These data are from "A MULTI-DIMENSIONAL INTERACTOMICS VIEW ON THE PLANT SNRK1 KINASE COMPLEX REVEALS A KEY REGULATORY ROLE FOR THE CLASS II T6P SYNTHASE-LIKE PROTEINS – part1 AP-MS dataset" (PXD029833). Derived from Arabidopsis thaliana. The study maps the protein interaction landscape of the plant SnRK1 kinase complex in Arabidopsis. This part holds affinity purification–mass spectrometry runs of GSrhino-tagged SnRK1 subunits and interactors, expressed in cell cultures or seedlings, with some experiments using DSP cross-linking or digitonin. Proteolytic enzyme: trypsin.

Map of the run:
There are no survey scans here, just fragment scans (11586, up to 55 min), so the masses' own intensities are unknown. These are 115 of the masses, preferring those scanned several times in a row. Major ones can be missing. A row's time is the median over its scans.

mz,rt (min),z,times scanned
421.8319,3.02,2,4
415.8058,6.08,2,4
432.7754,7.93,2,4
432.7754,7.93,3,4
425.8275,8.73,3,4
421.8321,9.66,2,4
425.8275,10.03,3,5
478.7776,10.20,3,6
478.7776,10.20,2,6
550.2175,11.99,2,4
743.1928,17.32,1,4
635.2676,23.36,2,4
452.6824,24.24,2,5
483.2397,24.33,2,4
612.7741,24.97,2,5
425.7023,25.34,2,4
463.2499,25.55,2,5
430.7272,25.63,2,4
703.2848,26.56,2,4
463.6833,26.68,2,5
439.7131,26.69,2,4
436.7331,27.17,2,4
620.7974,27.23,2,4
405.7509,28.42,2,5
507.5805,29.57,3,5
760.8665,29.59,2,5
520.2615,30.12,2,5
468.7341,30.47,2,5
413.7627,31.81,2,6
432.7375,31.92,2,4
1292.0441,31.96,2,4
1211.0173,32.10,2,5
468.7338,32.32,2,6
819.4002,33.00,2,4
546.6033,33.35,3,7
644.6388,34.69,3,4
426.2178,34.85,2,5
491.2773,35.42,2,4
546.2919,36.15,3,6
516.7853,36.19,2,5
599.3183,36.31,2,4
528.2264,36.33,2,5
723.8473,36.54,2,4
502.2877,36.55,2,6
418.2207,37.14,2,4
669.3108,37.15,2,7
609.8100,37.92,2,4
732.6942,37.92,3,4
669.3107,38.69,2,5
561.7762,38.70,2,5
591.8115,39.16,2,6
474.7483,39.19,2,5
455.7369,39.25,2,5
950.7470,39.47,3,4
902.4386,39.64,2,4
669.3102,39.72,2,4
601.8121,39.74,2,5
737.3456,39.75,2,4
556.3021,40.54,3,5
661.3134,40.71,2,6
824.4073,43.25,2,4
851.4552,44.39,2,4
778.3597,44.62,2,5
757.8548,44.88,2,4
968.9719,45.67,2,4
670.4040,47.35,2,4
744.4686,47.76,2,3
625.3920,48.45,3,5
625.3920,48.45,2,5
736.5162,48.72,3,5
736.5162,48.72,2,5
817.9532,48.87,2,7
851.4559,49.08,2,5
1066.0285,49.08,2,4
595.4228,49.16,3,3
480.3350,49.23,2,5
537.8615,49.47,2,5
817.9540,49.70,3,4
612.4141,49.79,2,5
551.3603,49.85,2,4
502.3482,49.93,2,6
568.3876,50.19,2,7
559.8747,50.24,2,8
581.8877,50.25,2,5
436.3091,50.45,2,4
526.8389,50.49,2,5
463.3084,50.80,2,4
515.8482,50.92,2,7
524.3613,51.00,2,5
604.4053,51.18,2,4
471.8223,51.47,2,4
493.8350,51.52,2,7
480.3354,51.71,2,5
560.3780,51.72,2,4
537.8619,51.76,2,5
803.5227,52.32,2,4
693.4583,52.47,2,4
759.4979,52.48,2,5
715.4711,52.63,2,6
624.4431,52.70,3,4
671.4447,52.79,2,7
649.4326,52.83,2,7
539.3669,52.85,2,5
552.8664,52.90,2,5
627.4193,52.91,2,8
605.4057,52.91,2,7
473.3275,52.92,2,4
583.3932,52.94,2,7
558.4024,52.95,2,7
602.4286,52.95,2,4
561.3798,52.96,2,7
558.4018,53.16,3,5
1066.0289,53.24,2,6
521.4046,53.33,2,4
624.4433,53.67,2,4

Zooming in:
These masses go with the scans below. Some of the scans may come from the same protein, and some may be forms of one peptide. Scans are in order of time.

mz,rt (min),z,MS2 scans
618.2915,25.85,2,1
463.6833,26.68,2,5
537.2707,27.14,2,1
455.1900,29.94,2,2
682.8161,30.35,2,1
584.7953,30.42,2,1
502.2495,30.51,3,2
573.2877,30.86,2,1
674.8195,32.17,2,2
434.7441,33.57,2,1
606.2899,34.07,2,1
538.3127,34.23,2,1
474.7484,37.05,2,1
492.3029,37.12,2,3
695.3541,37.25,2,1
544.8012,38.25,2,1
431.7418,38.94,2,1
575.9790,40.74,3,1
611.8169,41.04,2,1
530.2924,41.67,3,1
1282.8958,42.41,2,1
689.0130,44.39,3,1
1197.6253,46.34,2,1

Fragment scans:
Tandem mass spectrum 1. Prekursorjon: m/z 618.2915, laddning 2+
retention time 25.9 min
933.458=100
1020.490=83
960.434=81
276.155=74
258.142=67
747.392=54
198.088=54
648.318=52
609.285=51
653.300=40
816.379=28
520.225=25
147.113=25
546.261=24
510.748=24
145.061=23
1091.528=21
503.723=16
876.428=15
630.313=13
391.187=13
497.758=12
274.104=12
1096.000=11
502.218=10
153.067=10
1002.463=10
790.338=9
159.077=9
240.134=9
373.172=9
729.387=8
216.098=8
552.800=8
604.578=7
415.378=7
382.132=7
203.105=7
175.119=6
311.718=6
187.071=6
First choice: GSASGEVKEDEK - secure
Protein: Nodulin homeobox (NDX, F4JI44)
Ions assigned: 145.061 (b2), 147.113 (y1), 159.077 (internal-SA), 187.071 (internal-GE), 198.088 (b3-H2O), 216.098 (b3), 258.142 (y2-H2O), 274.104 (internal-SGE), 276.155 (y2), 373.172 (y3-H2O), 391.187 (y3), 502.218 (y4-H2O), 510.748 (y9++), 520.225 (y4), 546.261 (y10++), 609.285 (precursor-H2O++), 630.313 (y5-H2O), 648.318 (y5), 729.387 (y6-H2O), 747.392 (y6), 876.428 (y7), 933.458 (y8), 960.434 (b10), 1002.463 (y9-H2O), 1020.490 (y9), 1091.528 (y10)

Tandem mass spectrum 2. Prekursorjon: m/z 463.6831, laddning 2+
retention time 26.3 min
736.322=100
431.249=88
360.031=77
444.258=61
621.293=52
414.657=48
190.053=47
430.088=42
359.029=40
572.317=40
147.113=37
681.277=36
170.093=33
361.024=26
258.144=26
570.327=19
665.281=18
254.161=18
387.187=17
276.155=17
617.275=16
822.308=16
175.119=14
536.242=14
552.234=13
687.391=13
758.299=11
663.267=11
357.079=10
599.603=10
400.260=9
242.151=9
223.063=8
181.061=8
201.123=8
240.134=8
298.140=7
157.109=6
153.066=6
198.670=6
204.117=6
First choice: NMEM(ox)EEK - probable
Protein: SNF1-related protein kinase catalytic subunit alpha KIN10 (KIN10, Q38997) (or a close relative)
Ions assigned: 147.113 (y1), 258.144 (y2-H2O), 276.155 (y2), 387.187 (y3-H2O), 552.234 (y4), 617.275 (y5-CH4SO), 663.267 (y5-H2O), 681.277 (y5)

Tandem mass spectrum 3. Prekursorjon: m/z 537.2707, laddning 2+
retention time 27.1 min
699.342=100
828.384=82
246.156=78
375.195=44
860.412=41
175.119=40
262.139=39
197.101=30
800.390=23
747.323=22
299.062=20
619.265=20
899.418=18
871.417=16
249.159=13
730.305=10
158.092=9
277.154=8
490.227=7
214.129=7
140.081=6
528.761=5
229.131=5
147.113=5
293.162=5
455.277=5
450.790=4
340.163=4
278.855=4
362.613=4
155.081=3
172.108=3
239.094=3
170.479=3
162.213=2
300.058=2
First choice: GRLQEDEAR - secure
Protein: SNF1-related protein kinase catalytic subunit alpha KIN10 (KIN10, Q38997) (or a close relative)
Ions assigned: 158.092 (y1-NH3), 175.119 (y1), 197.101 (b2-NH3), 214.129 (b2), 229.131 (y2-NH3), 246.156 (y2), 375.195 (y3), 455.277 (b4), 490.227 (y4), 528.761 (precursor-NH3++), 619.265 (y5), 699.342 (b6), 730.305 (y6-NH3), 747.323 (y6), 800.390 (a7), 828.384 (b7), 860.412 (y7), 899.418 (b8)

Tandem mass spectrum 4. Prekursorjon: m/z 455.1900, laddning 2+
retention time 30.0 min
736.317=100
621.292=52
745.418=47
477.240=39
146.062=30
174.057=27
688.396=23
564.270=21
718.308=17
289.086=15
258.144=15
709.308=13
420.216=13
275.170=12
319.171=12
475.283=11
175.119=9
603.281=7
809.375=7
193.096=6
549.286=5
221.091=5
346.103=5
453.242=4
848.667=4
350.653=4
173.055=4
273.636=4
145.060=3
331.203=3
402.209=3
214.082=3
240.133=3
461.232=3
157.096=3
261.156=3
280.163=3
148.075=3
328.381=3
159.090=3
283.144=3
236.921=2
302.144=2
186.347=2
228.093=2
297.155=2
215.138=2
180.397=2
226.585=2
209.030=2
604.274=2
First choice: (ac)-MDGSGTGSR - secure
Protein: SNF1-related protein kinase catalytic subunit alpha KIN10 (KIN10, Q38997)
Ions assigned: 145.060 (internal-GS), 146.062 (a1), 173.055 (internal-DG), 174.057 (b1), 175.119 (y1), 273.636 (y6-H2O++), 289.086 (b2), 302.144 (y3-NH3), 319.171 (y3), 346.103 (b3), 402.209 (y4-H2O), 420.216 (y4), 477.240 (y5), 564.270 (y6), 603.281 (y7-H2O), 604.274 (y7-NH3), 621.292 (y7), 718.308 (y8-H2O), 736.317 (y8)

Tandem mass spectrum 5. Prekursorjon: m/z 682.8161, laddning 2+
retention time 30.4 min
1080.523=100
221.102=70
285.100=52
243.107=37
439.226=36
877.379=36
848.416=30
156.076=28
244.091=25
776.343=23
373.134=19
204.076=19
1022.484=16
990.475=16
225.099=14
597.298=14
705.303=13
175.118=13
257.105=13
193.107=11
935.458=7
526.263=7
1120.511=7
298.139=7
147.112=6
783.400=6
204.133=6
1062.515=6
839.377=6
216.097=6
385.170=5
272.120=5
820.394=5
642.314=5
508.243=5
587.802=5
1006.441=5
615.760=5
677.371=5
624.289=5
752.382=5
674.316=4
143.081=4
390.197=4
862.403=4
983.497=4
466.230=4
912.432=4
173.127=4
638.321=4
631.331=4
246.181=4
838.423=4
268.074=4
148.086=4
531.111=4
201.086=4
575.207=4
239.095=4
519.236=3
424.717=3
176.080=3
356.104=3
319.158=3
First choice: M(ox)HPAESVASPVSH - secure
Protein: SNF1-related protein kinase catalytic subunit alpha KIN10 (KIN10, Q38997)
Ions assigned: 156.076 (y1), 201.086 (internal-AE), 221.102 (b2-CH4SO), 225.099 (y2-H2O), 243.107 (y2), 257.105 (a2), 285.100 (b2), 298.139 (internal-PAE), 385.170 (internal-PAES), 439.226 (y4), 508.243 (y5-H2O), 526.263 (y5), 597.298 (y6), 674.316 (precursor-NH3++), 783.400 (y8), 839.377 (b8), 862.403 (b9-CH4SO), 912.432 (y9), 983.497 (y10), 1062.515 (y11-H2O), 1080.523 (y11)

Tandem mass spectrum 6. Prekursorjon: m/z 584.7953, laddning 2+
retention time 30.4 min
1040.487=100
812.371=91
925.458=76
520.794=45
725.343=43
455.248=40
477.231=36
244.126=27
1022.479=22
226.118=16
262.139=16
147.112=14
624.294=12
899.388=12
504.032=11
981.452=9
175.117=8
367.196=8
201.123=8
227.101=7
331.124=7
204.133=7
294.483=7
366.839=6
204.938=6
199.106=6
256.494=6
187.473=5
First choice: KDISTFSQDK - secure
Protein: GBF-interacting protein 1 (GIP1, Q8VZS6)
Ions assigned: 147.112 (y1), 201.123 (internal-IS), 226.118 (b2-H2O), 227.101 (b2-NH3), 244.126 (b2), 262.139 (y2), 331.124 (internal-SQD), 477.231 (y4), 624.294 (y5), 725.343 (y6), 812.371 (y7), 925.458 (y8), 1022.479 (b9), 1040.487 (y9)

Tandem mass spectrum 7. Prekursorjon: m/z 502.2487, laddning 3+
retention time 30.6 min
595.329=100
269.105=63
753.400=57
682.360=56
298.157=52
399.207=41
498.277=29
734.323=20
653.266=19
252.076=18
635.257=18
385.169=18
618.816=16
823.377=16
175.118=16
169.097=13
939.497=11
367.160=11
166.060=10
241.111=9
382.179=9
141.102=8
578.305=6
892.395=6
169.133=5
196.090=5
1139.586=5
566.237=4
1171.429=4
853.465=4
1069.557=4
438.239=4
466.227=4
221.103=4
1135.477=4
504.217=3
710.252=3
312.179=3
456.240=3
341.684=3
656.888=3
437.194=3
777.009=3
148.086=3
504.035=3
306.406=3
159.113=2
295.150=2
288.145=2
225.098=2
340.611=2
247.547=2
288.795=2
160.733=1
First choice: MHPAESVASPVSHR - secure
Protein: SNF1-related protein kinase catalytic subunit alpha KIN10 (KIN10, Q38997)
Ions assigned: 141.102 (internal-PA-CO), 169.097 (internal-PA), 175.118 (y1), 225.098 (internal-SH), 241.111 (a2), 269.105 (b2), 295.150 (y2-NH3), 312.179 (y2), 341.684 (y6++), 382.179 (y3-NH3), 385.169 (internal-PAES), 399.207 (y3), 437.194 (b4), 498.277 (y4), 566.237 (b5), 578.305 (y5-NH3), 595.329 (y5), 618.816 (y12++), 635.257 (b6-H2O), 653.266 (b6), 682.360 (y6), 734.323 (b7-H2O), 753.400 (y7), 823.377 (b8), 892.395 (b9-H2O), 939.497 (y9), 1139.586 (y11)

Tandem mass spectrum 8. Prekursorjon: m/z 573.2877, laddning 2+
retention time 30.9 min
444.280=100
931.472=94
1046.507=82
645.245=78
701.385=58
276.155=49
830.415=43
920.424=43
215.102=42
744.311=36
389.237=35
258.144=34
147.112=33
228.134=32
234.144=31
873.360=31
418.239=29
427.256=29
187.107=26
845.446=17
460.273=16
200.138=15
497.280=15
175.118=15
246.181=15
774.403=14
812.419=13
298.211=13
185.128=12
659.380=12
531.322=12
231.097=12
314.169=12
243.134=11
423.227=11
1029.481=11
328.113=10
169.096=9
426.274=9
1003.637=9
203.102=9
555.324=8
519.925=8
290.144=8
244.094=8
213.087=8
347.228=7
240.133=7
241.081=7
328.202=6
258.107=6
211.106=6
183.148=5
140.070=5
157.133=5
First choice: VDTEEQPLSK - secure
Protein: GBF-interacting protein 1 (GIP1, Q8VZS6)
Ions assigned: 147.112 (y1), 187.107 (a2), 203.102 (internal-TE-CO), 213.087 (internal-TE-H2O), 215.102 (b2), 231.097 (internal-TE), 234.144 (y2), 258.107 (internal-EQ), 347.228 (y3), 426.274 (y4-H2O), 427.256 (y4-NH3), 444.280 (y4), 701.385 (y6), 812.419 (y7-H2O), 830.415 (y7), 931.472 (y8)

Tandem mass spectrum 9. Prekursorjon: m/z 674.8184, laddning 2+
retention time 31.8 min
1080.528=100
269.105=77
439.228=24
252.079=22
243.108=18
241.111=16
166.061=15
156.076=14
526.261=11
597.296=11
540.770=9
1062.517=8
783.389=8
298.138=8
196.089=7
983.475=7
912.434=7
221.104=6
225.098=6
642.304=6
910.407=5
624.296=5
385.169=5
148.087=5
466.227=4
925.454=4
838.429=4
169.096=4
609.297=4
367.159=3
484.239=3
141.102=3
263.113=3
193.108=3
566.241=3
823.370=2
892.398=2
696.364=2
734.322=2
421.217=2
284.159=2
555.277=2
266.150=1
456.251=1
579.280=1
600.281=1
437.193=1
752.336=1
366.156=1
Compared with scan 5, this peptide measures about 16.00 Da lighter. Shared peaks include scan 5's y2, y4, y5, y6, y8, y9, y10 and y11. Shifted by that mass: that scan's b2 to 269.105, b8 to 823.370.
First choice: MHPAESVASPVSH - secure
Protein: SNF1-related protein kinase catalytic subunit alpha KIN10 (KIN10, Q38997)
Ions assigned: 141.102 (internal-PA-CO), 156.076 (y1), 169.096 (internal-PA), 225.098 (y2-H2O), 241.111 (a2), 243.108 (y2), 266.150 (internal-SPV-H2O), 269.105 (b2), 284.159 (internal-SPV), 298.138 (internal-PAE), 366.156 (b3), 385.169 (internal-PAES), 421.217 (y4-H2O), 437.193 (b4), 439.228 (y4), 484.239 (internal-PAESV), 526.261 (y5), 540.770 (y11++), 555.277 (internal-PAESVA), 566.241 (b5), 579.280 (y6-H2O), 597.296 (y6), 609.297 (y12++), 696.364 (y7), 734.322 (b7-H2O), 752.336 (b7), 783.389 (y8), 823.370 (b8), 892.398 (b9-H2O), 910.407 (b9), 912.434 (y9), 983.475 (y10), 1062.517 (y11-H2O), 1080.528 (y11)

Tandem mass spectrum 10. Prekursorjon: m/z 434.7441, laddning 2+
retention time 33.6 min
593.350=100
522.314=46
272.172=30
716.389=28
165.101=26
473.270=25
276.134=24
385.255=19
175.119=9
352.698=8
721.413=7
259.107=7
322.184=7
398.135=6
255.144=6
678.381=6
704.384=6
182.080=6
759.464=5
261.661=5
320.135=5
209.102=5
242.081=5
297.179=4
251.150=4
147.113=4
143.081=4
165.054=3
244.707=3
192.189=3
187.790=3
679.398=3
First choice: FQAHLPR - secure
Protein: SNF1-related protein kinase catalytic subunit alpha KIN10 (KIN10, Q38997)
Ions assigned: 175.119 (y1), 209.102 (internal-AH), 251.150 (internal-HL), 255.144 (y2-NH3), 259.107 (b2-NH3), 261.661 (y4++), 272.172 (y2), 276.134 (b2), 297.179 (y5++), 352.698 (y6-NH3++), 385.255 (y3), 522.314 (y4), 593.350 (y5), 704.384 (y6-NH3), 721.413 (y6)

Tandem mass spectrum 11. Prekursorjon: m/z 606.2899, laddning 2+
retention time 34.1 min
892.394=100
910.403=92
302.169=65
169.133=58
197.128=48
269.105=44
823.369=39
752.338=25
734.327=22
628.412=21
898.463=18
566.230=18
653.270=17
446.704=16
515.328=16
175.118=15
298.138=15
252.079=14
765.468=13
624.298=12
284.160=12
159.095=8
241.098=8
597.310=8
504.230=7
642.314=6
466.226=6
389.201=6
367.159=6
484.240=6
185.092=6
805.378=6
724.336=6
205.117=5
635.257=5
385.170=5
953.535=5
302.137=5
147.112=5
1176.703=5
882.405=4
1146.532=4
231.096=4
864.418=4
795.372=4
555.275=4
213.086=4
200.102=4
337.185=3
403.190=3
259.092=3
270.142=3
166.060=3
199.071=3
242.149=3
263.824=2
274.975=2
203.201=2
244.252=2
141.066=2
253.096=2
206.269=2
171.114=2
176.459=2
Against scan 9, this peptide measures about 137.06 Da lighter. Shared peaks include scan 9's b2, b5, b7, b8 and b9. Moved by the same mass: scan 9's y4 to 302.169 (y3 here), y5 to 389.201 (y4 here).
First choice: MHPAESVASPVS - secure
Protein: SNF1-related protein kinase catalytic subunit alpha KIN10 (KIN10, Q38997)
Ions assigned: 169.133 (internal-PV-CO), 185.092 (internal-SP), 197.128 (internal-PV), 205.117 (y2), 269.105 (b2), 284.160 (y3-H2O), 298.138 (internal-PAE), 302.169 (y3), 385.170 (internal-PAES), 389.201 (y4), 403.190 (b8-H2O++), 446.704 (b9-H2O++), 484.240 (internal-PAESV), 504.230 (b10++), 555.275 (internal-PAESVA), 566.230 (b5), 635.257 (b6-H2O), 653.270 (b6), 724.336 (a7), 734.327 (b7-H2O), 752.338 (b7), 795.372 (a8), 823.369 (b8), 882.405 (a9), 892.394 (b9-H2O), 910.403 (b9)

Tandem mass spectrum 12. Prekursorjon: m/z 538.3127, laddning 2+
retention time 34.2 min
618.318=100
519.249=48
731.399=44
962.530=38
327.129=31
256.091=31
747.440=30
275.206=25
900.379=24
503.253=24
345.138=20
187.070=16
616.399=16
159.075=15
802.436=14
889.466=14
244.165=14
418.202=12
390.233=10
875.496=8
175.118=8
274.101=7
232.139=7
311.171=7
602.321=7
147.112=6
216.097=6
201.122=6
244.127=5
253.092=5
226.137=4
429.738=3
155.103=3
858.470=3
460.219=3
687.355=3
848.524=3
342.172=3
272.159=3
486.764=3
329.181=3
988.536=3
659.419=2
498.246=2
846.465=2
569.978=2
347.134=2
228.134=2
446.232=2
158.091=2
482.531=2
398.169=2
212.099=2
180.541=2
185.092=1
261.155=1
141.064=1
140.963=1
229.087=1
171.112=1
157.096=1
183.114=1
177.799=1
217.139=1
First choice: LSQMILDKK - secure
Protein: 26S proteasome non-ATPase regulatory subunit 11 homolog (RPN6, Q9LP45)
Ions assigned: 147.112 (y1), 183.114 (b2-H2O), 201.122 (b2), 275.206 (y2), 311.171 (b3-H2O), 329.181 (b3), 347.134 (internal-SQM), 390.233 (y3), 429.738 (y7-NH3++), 460.219 (b4), 616.399 (y5), 747.440 (y6), 858.470 (y7-NH3), 875.496 (y7), 962.530 (y8)

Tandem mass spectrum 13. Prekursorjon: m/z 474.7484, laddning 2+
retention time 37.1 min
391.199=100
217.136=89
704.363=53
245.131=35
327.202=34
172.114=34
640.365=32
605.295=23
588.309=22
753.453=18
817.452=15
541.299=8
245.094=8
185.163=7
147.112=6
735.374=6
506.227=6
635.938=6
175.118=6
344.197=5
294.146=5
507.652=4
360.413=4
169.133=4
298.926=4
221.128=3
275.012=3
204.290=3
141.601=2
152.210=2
First choice: MLVVDPM(ox)K - secure
Protein: SNF1-related protein kinase catalytic subunit alpha KIN10 (KIN10, Q38997)
Ions assigned: 147.112 (y1), 217.136 (a2), 245.094 (internal-PM(ox)), 245.131 (b2), 294.146 (y2), 327.202 (y3-CH4SO), 344.197 (b3), 391.199 (y3), 506.227 (y4), 541.299 (y5-CH4SO), 605.295 (y5), 640.365 (y6-CH4SO), 704.363 (y6), 817.452 (y7)

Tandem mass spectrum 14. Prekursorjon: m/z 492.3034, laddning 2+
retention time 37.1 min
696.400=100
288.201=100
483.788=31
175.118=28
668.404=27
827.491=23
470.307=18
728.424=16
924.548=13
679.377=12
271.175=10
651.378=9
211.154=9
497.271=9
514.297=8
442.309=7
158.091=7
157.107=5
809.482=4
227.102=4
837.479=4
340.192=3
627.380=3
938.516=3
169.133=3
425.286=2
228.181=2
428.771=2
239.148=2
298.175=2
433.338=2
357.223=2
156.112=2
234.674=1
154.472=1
First choice: RVTIPEIR - secure
Protein: SNF1-related protein kinase catalytic subunit alpha KIN10 (KIN10, Q38997)
Ions assigned: 157.107 (y1-H2O), 158.091 (y1-NH3), 175.118 (y1), 227.102 (internal-PE), 228.181 (a2), 239.148 (b2-NH3), 271.175 (y2-NH3), 288.201 (y2), 340.192 (b3-NH3), 357.223 (b3), 442.309 (a4), 470.307 (b4), 483.788 (precursor-NH3++), 497.271 (y4-NH3), 514.297 (y4), 627.380 (y5), 668.404 (a6), 679.377 (b6-NH3), 696.400 (b6), 728.424 (y6), 809.482 (b7), 827.491 (y7)

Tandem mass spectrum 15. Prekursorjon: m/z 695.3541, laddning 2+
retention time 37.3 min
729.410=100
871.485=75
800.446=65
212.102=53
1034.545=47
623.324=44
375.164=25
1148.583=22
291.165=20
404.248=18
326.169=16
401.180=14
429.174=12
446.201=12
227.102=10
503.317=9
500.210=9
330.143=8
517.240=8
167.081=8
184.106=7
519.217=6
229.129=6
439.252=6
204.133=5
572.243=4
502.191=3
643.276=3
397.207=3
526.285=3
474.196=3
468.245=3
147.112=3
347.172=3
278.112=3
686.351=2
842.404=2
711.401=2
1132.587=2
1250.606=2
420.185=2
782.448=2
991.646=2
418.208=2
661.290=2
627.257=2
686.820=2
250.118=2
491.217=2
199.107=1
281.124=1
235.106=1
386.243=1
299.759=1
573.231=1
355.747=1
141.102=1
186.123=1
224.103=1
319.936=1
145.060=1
First choice: GSPNYAAPEVISGK - secure
Protein: SNF1-related protein kinase catalytic subunit alpha KIN10 (KIN10, Q38997) (or a close relative)
Ions assigned: 145.060 (b2), 147.112 (y1), 184.106 (internal-PN-CO), 186.123 (y2-H2O), 199.107 (internal-PE-CO), 204.133 (y2), 212.102 (internal-PN), 224.103 (b3-H2O), 227.102 (internal-PE), 235.106 (internal-YA), 250.118 (internal-NY-CO), 278.112 (internal-NY), 291.165 (y3), 326.169 (internal-PEV), 375.164 (internal-PNY), 397.207 (internal-APEV), 404.248 (y4), 420.185 (internal-NYAA), 439.252 (internal-PEVI), 446.201 (internal-PNYA), 502.191 (b5-NH3), 503.317 (y5), 517.240 (internal-PNYAA), 519.217 (b5), 526.285 (internal-PEVIS), 572.243 (b6-H2O), 573.231 (b6-NH3), 623.324 (y12++), 643.276 (b7-H2O), 661.290 (b7), 686.351 (precursor-H2O++), 711.401 (y7-H2O), 729.410 (y7), 800.446 (y8), 871.485 (y9), 1034.545 (y10), 1148.583 (y11)

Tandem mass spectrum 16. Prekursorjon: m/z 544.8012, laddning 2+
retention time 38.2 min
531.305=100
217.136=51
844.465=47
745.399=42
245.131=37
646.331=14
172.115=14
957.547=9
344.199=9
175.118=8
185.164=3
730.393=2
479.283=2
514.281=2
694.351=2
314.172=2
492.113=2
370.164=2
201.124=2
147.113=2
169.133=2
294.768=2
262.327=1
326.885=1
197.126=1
Relative to scan 13, the neutral mass is about 140.11 Da heavier. The peaks in common include scan 13's b2 and b3. Shifted by that mass: that scan's y3 to 531.305 (y4 here), y4 to 646.331 (y5 here), y5 to 745.399 (y6 here), y6 to 844.465 (y7 here), y7 to 957.547 (y8 here).
First choice: MLVVDPMKR - secure
Protein: SNF1-related protein kinase catalytic subunit alpha KIN10 (KIN10, Q38997)
Ions assigned: 175.118 (y1), 217.136 (a2), 245.131 (b2), 314.172 (internal-VVD), 344.199 (b3), 479.283 (y8++), 514.281 (y4-NH3), 531.305 (y4), 646.331 (y5), 745.399 (y6), 844.465 (y7), 957.547 (y8)

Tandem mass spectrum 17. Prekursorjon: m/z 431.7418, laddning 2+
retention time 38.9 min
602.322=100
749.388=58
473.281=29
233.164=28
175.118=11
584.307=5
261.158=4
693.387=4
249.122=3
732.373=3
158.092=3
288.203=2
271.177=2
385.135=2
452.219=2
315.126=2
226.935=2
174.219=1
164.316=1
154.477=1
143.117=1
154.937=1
First choice: LFENALR - secure
Protein: 26S proteasome non-ATPase regulatory subunit 11 homolog (RPN6, Q9LP45)
Ions assigned: 158.092 (y1-NH3), 175.118 (y1), 233.164 (a2), 261.158 (b2), 271.177 (y2-NH3), 288.203 (y2), 315.126 (internal-ENA), 473.281 (y4), 584.307 (y5-H2O), 602.322 (y5), 749.388 (y6)

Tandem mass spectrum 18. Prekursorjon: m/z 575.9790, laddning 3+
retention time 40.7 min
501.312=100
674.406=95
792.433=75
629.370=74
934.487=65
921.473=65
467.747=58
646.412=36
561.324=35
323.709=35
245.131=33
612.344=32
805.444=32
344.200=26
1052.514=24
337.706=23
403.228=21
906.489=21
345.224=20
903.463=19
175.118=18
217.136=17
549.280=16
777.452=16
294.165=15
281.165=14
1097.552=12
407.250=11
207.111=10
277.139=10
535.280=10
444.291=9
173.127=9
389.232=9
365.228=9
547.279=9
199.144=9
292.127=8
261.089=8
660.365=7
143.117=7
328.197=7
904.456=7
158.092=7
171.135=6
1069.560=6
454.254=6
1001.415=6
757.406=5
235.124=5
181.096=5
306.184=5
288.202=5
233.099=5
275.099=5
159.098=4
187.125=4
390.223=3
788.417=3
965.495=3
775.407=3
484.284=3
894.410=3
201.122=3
First choice: HRLPGLMEYQGVGLR - secure
Protein: SNF1-related protein kinase catalytic subunit alpha KIN10 (KIN10, Q38997)
Ions assigned: 158.092 (y1-NH3), 175.118 (y1), 217.136 (internal-LM-CO), 245.131 (internal-LM), 261.089 (internal-ME), 277.139 (b2-NH3), 281.165 (b5++), 288.202 (y2), 292.127 (internal-YQ), 294.165 (b2), 328.197 (y3-NH3), 337.706 (b6++), 345.224 (y3), 390.223 (b3-NH3), 403.228 (b7++), 407.250 (b3), 444.291 (y4), 467.747 (b8++), 484.284 (y5-NH3), 501.312 (y5), 549.280 (b9++), 561.324 (b5), 612.344 (y6-NH3), 629.370 (y6), 646.412 (a6), 674.406 (b6), 775.407 (y7-NH3), 777.452 (a7), 788.417 (b7-NH3), 792.433 (y7), 805.444 (b7), 903.463 (y8-H2O), 904.456 (y8-NH3), 906.489 (a8), 921.473 (y8), 934.487 (b8), 1052.514 (y9), 1069.560 (a9), 1097.552 (b9)

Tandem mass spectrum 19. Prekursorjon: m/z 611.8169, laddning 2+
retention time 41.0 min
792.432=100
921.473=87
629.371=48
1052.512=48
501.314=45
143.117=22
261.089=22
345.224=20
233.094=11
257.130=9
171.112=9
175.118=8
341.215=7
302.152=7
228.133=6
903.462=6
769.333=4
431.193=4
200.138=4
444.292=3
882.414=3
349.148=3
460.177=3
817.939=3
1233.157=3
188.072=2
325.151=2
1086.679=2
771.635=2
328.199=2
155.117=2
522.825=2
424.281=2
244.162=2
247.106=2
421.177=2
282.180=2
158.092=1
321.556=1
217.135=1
Compared with scan 18, the neutral mass is about 503.30 Da lighter. The peaks in common include scan 18's y1, y3, y4, y5, y6, y7, y8 and y9. Shifted by that mass: scan 18's b6 to 171.112 (b2 here), b7 to 302.152 (b3 here), b8 to 431.193 (b4 here).
First choice: GLMEYQGVGLR - secure
Protein: SNF1-related protein kinase catalytic subunit alpha KIN10 (KIN10, Q38997)
Ions assigned: 143.117 (a2), 158.092 (y1-NH3), 171.112 (b2), 175.118 (y1), 233.094 (internal-ME-CO), 261.089 (internal-ME), 302.152 (b3), 328.199 (y3-NH3), 345.224 (y3), 349.148 (internal-YQG), 431.193 (b4), 444.292 (y4), 501.314 (y5), 629.371 (y6), 792.432 (y7), 903.462 (y8-H2O), 921.473 (y8), 1052.512 (y9)

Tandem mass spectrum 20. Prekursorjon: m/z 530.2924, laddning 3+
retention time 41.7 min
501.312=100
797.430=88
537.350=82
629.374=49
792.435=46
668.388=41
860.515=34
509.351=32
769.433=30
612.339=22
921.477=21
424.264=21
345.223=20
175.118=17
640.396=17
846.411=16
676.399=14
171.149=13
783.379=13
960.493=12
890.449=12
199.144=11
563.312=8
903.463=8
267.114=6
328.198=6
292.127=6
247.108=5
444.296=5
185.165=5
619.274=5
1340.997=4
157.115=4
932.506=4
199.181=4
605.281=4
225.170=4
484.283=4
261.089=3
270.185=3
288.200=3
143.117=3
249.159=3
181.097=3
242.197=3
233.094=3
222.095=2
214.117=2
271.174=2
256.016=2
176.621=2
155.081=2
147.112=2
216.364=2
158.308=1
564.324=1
Relative to scan 18, the neutral mass is about 137.06 Da lighter. Shared peaks include scan 18's y1, y2, y3, y4, y5, y6, y7 and y8. Shifted by that mass: that scan's b5 to 424.264 (b4 here), b6 to 537.350 (b5 here), b7 to 668.388 (b6 here), b8 to 797.430 (b7 here), b9 to 960.493 (b8 here).
First choice: RLPGLMEYQGVGLR - secure
Protein: SNF1-related protein kinase catalytic subunit alpha KIN10 (KIN10, Q38997)
Ions assigned: 155.081 (internal-PG), 175.118 (y1), 214.117 (internal-GVG), 233.094 (internal-ME-CO), 242.197 (a2), 261.089 (internal-ME), 271.174 (y2-NH3), 288.200 (y2), 292.127 (internal-YQ), 328.198 (y3-NH3), 345.223 (y3), 424.264 (b4), 444.296 (y4), 484.283 (y5-NH3), 501.312 (y5), 509.351 (a5), 537.350 (b5), 612.339 (y6-NH3), 629.374 (y6), 640.396 (a6), 668.388 (b6), 769.433 (a7), 792.435 (y7), 797.430 (b7), 903.463 (y8-H2O), 921.477 (y8), 960.493 (b8)

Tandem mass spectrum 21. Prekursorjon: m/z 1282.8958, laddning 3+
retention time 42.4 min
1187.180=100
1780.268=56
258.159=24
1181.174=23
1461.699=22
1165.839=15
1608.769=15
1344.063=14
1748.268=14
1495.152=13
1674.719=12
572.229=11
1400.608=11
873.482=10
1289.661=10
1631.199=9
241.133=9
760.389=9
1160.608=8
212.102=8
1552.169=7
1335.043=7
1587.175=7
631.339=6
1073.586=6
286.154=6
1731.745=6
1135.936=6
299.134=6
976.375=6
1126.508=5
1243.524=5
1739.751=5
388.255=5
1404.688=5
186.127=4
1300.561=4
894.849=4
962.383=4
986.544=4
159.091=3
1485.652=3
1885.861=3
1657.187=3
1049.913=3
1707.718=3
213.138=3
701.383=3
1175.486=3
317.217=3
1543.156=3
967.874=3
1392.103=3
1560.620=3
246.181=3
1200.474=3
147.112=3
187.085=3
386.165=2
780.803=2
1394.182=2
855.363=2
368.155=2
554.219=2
First choice: WVPNSSADGMLSNSM(ox)HDNNYFGDESSIIENEAAVK isolated at M+2 - secure
Protein: SNF1-related protein kinase catalytic subunit alpha KIN10 (KIN10, Q38997)
Ions assigned: 147.112 (y1), 159.091 (imm W), 212.102 (internal-PN), 246.181 (y2), 258.159 (a2), 286.154 (b2), 299.134 (internal-PNS), 317.217 (y3), 386.165 (internal-PNSS), 388.255 (y4), 572.229 (internal-PNSSAD), 631.339 (y6), 760.389 (y7), 873.482 (y8), 986.544 (y9), 1073.586 (y10), 1126.508 (y20++), 1160.608 (y11), 1187.180 (y33+++), 1243.524 (y22++), 1289.661 (y12), 1300.561 (y23++), 1344.063 (y24++), 1392.103 (y25-NH3++), 1400.608 (y25++), 1404.688 (y13), 1461.699 (y14), 1485.652 (y27-H2O++), 1543.156 (b28++), 1552.169 (y28++), 1608.769 (y15), 1631.199 (y30++), 1674.719 (y31++), 1731.745 (y32++), 1748.268 (y33-CH4SO++), 1780.268 (y33++), 1885.861 (y17)

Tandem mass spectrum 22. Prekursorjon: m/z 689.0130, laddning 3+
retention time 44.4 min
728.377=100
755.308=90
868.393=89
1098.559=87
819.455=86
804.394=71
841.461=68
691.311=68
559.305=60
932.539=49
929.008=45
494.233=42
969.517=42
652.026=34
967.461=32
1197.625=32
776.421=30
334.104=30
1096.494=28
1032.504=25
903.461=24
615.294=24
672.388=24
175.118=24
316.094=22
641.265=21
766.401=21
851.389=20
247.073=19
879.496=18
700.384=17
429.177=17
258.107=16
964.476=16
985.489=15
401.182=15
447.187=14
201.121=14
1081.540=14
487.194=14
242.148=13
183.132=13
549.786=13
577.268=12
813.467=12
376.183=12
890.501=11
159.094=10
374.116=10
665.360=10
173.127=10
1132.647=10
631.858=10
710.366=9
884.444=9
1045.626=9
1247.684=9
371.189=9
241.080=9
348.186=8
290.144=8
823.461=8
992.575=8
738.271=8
First choice: KIDEEILQEVINM(ox)GFDR - secure
Protein: SNF1-related protein kinase catalytic subunit alpha KIN10 (KIN10, Q38997)
Ions assigned: 175.118 (y1), 242.148 (internal-LQ), 258.107 (internal-QE), 290.144 (y2), 371.189 (internal-LQE), 374.116 (internal-DEE), 494.233 (y4), 549.786 (b9++), 577.268 (y5-CH4SO), 615.294 (b5), 641.265 (y5), 691.311 (y6-CH4SO), 700.384 (a6), 710.366 (b6-H2O), 728.377 (b6), 755.308 (y6), 804.394 (y7-CH4SO), 813.467 (a7), 841.461 (b7), 868.393 (y7), 903.461 (y8-CH4SO), 967.461 (y8), 969.517 (b8), 1032.504 (y9-CH4SO), 1081.540 (b9-NH3), 1096.494 (y9), 1098.559 (b9), 1197.625 (b10)
Probably mixed in: IPATIITGFLGSGK (2+, m/z 687.90): 348.186 (y4), 665.360 (y7), 766.401 (y8), 992.575 (y10)

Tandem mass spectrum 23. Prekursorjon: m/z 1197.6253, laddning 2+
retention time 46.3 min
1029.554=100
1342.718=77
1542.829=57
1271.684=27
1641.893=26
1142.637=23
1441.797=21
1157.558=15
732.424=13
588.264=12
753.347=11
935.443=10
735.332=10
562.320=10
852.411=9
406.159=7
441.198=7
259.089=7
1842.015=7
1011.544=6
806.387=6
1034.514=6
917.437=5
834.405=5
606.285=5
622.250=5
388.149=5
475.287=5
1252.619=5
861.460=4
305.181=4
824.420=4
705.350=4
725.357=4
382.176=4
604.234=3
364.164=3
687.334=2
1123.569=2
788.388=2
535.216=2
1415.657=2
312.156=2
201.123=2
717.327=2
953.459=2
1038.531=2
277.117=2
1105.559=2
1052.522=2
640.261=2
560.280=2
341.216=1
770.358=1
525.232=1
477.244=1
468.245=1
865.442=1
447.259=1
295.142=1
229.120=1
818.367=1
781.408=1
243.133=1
First choice: EEFFSLVTVAEIPAEGLSGLGTK - secure
Protein: Large ribosomal subunit protein eL31z (RPL31A, Q9SLL7) (or a close relative)
Ions assigned: 201.123 (internal-SL), 243.133 (internal-EI), 259.089 (b2), 277.117 (internal-EF), 295.142 (internal-FF), 305.181 (y3), 364.164 (internal-FFS-H2O), 382.176 (internal-FFS), 388.149 (b3-H2O), 406.159 (b3), 447.259 (internal-FSLV), 468.245 (internal-PAEGL), 475.287 (y5), 535.216 (b4-H2O), 562.320 (y6), 622.250 (b5-H2O), 640.261 (b5), 732.424 (y8), 735.332 (b6-H2O), 753.347 (b6), 824.420 (a7), 834.405 (b7-H2O), 852.411 (b7), 861.460 (y9), 935.443 (b8-H2O), 953.459 (b8), 1011.544 (y11-H2O), 1029.554 (y11), 1034.514 (b9-H2O), 1052.522 (b9), 1105.559 (b10-H2O), 1123.569 (b10), 1142.637 (y12), 1252.619 (b11), 1271.684 (y13), 1342.718 (y14), 1441.797 (y15), 1542.829 (y16), 1641.893 (y17), 1842.015 (y19)

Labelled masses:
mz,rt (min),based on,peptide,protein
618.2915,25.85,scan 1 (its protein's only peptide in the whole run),GSASGEVKEDEK,NDX (rests on one peptide)
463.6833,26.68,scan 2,NMEM(ox)EEK,KIN10 (or a close relative)
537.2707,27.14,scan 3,GRLQEDEAR,KIN10 (or a close relative)
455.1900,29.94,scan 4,(ac)-MDGSGTGSR,KIN10
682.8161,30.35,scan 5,M(ox)HPAESVASPVSH,KIN10
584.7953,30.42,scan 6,KDISTFSQDK,GIP1
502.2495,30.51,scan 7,MHPAESVASPVSHR,KIN10
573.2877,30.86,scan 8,VDTEEQPLSK,GIP1
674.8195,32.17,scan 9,MHPAESVASPVSH,KIN10
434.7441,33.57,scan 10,FQAHLPR,KIN10
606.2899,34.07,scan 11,MHPAESVASPVS,KIN10
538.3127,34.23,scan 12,LSQMILDKK,RPN6
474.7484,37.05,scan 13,MLVVDPM(ox)K,KIN10
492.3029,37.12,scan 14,RVTIPEIR,KIN10
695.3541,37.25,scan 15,GSPNYAAPEVISGK,KIN10 (or a close relative)
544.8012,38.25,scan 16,MLVVDPMKR,KIN10
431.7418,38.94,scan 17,LFENALR,RPN6
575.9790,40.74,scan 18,HRLPGLMEYQGVGLR,KIN10
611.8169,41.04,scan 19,GLMEYQGVGLR,KIN10
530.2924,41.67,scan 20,RLPGLMEYQGVGLR,KIN10
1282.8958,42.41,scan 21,WVPNSSADGMLSNSM(ox)HDNNYFGDESSIIENEAAVK isolated at M+2,KIN10
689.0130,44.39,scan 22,KIDEEILQEVINM(ox)GFDR,KIN10
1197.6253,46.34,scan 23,EEFFSLVTVAEIPAEGLSGLGTK,RPL31A (or a close relative)

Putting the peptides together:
- Scans 2, 3, 4, 5, 7, 9, 10, 11, 13, 14, 15, 16, 18, 19, 20, 21 and 22: 16 peptides of SNF1-related protein kinase catalytic subunit alpha KIN10 (KIN10, Q38997). These scans cover residues 1-9, 57-63, 112-120, 178-191, 251-266, 271-277, 292-308, 356-382 and 431-465 of its 512 residues. 3 of the peptides could also come from a close relative.
- Scans 6 and 8: 2 peptides of GBF-interacting protein 1 (GIP1, Q8VZS6). These scans cover residues 166-175 and 305-314 of its 567 residues.
- Scans 12 and 17: 2 peptides of 26S proteasome non-ATPase regulatory subunit 11 homolog (RPN6, Q9LP45). These scans cover residues 297-303 and 361-369 of its 419 residues.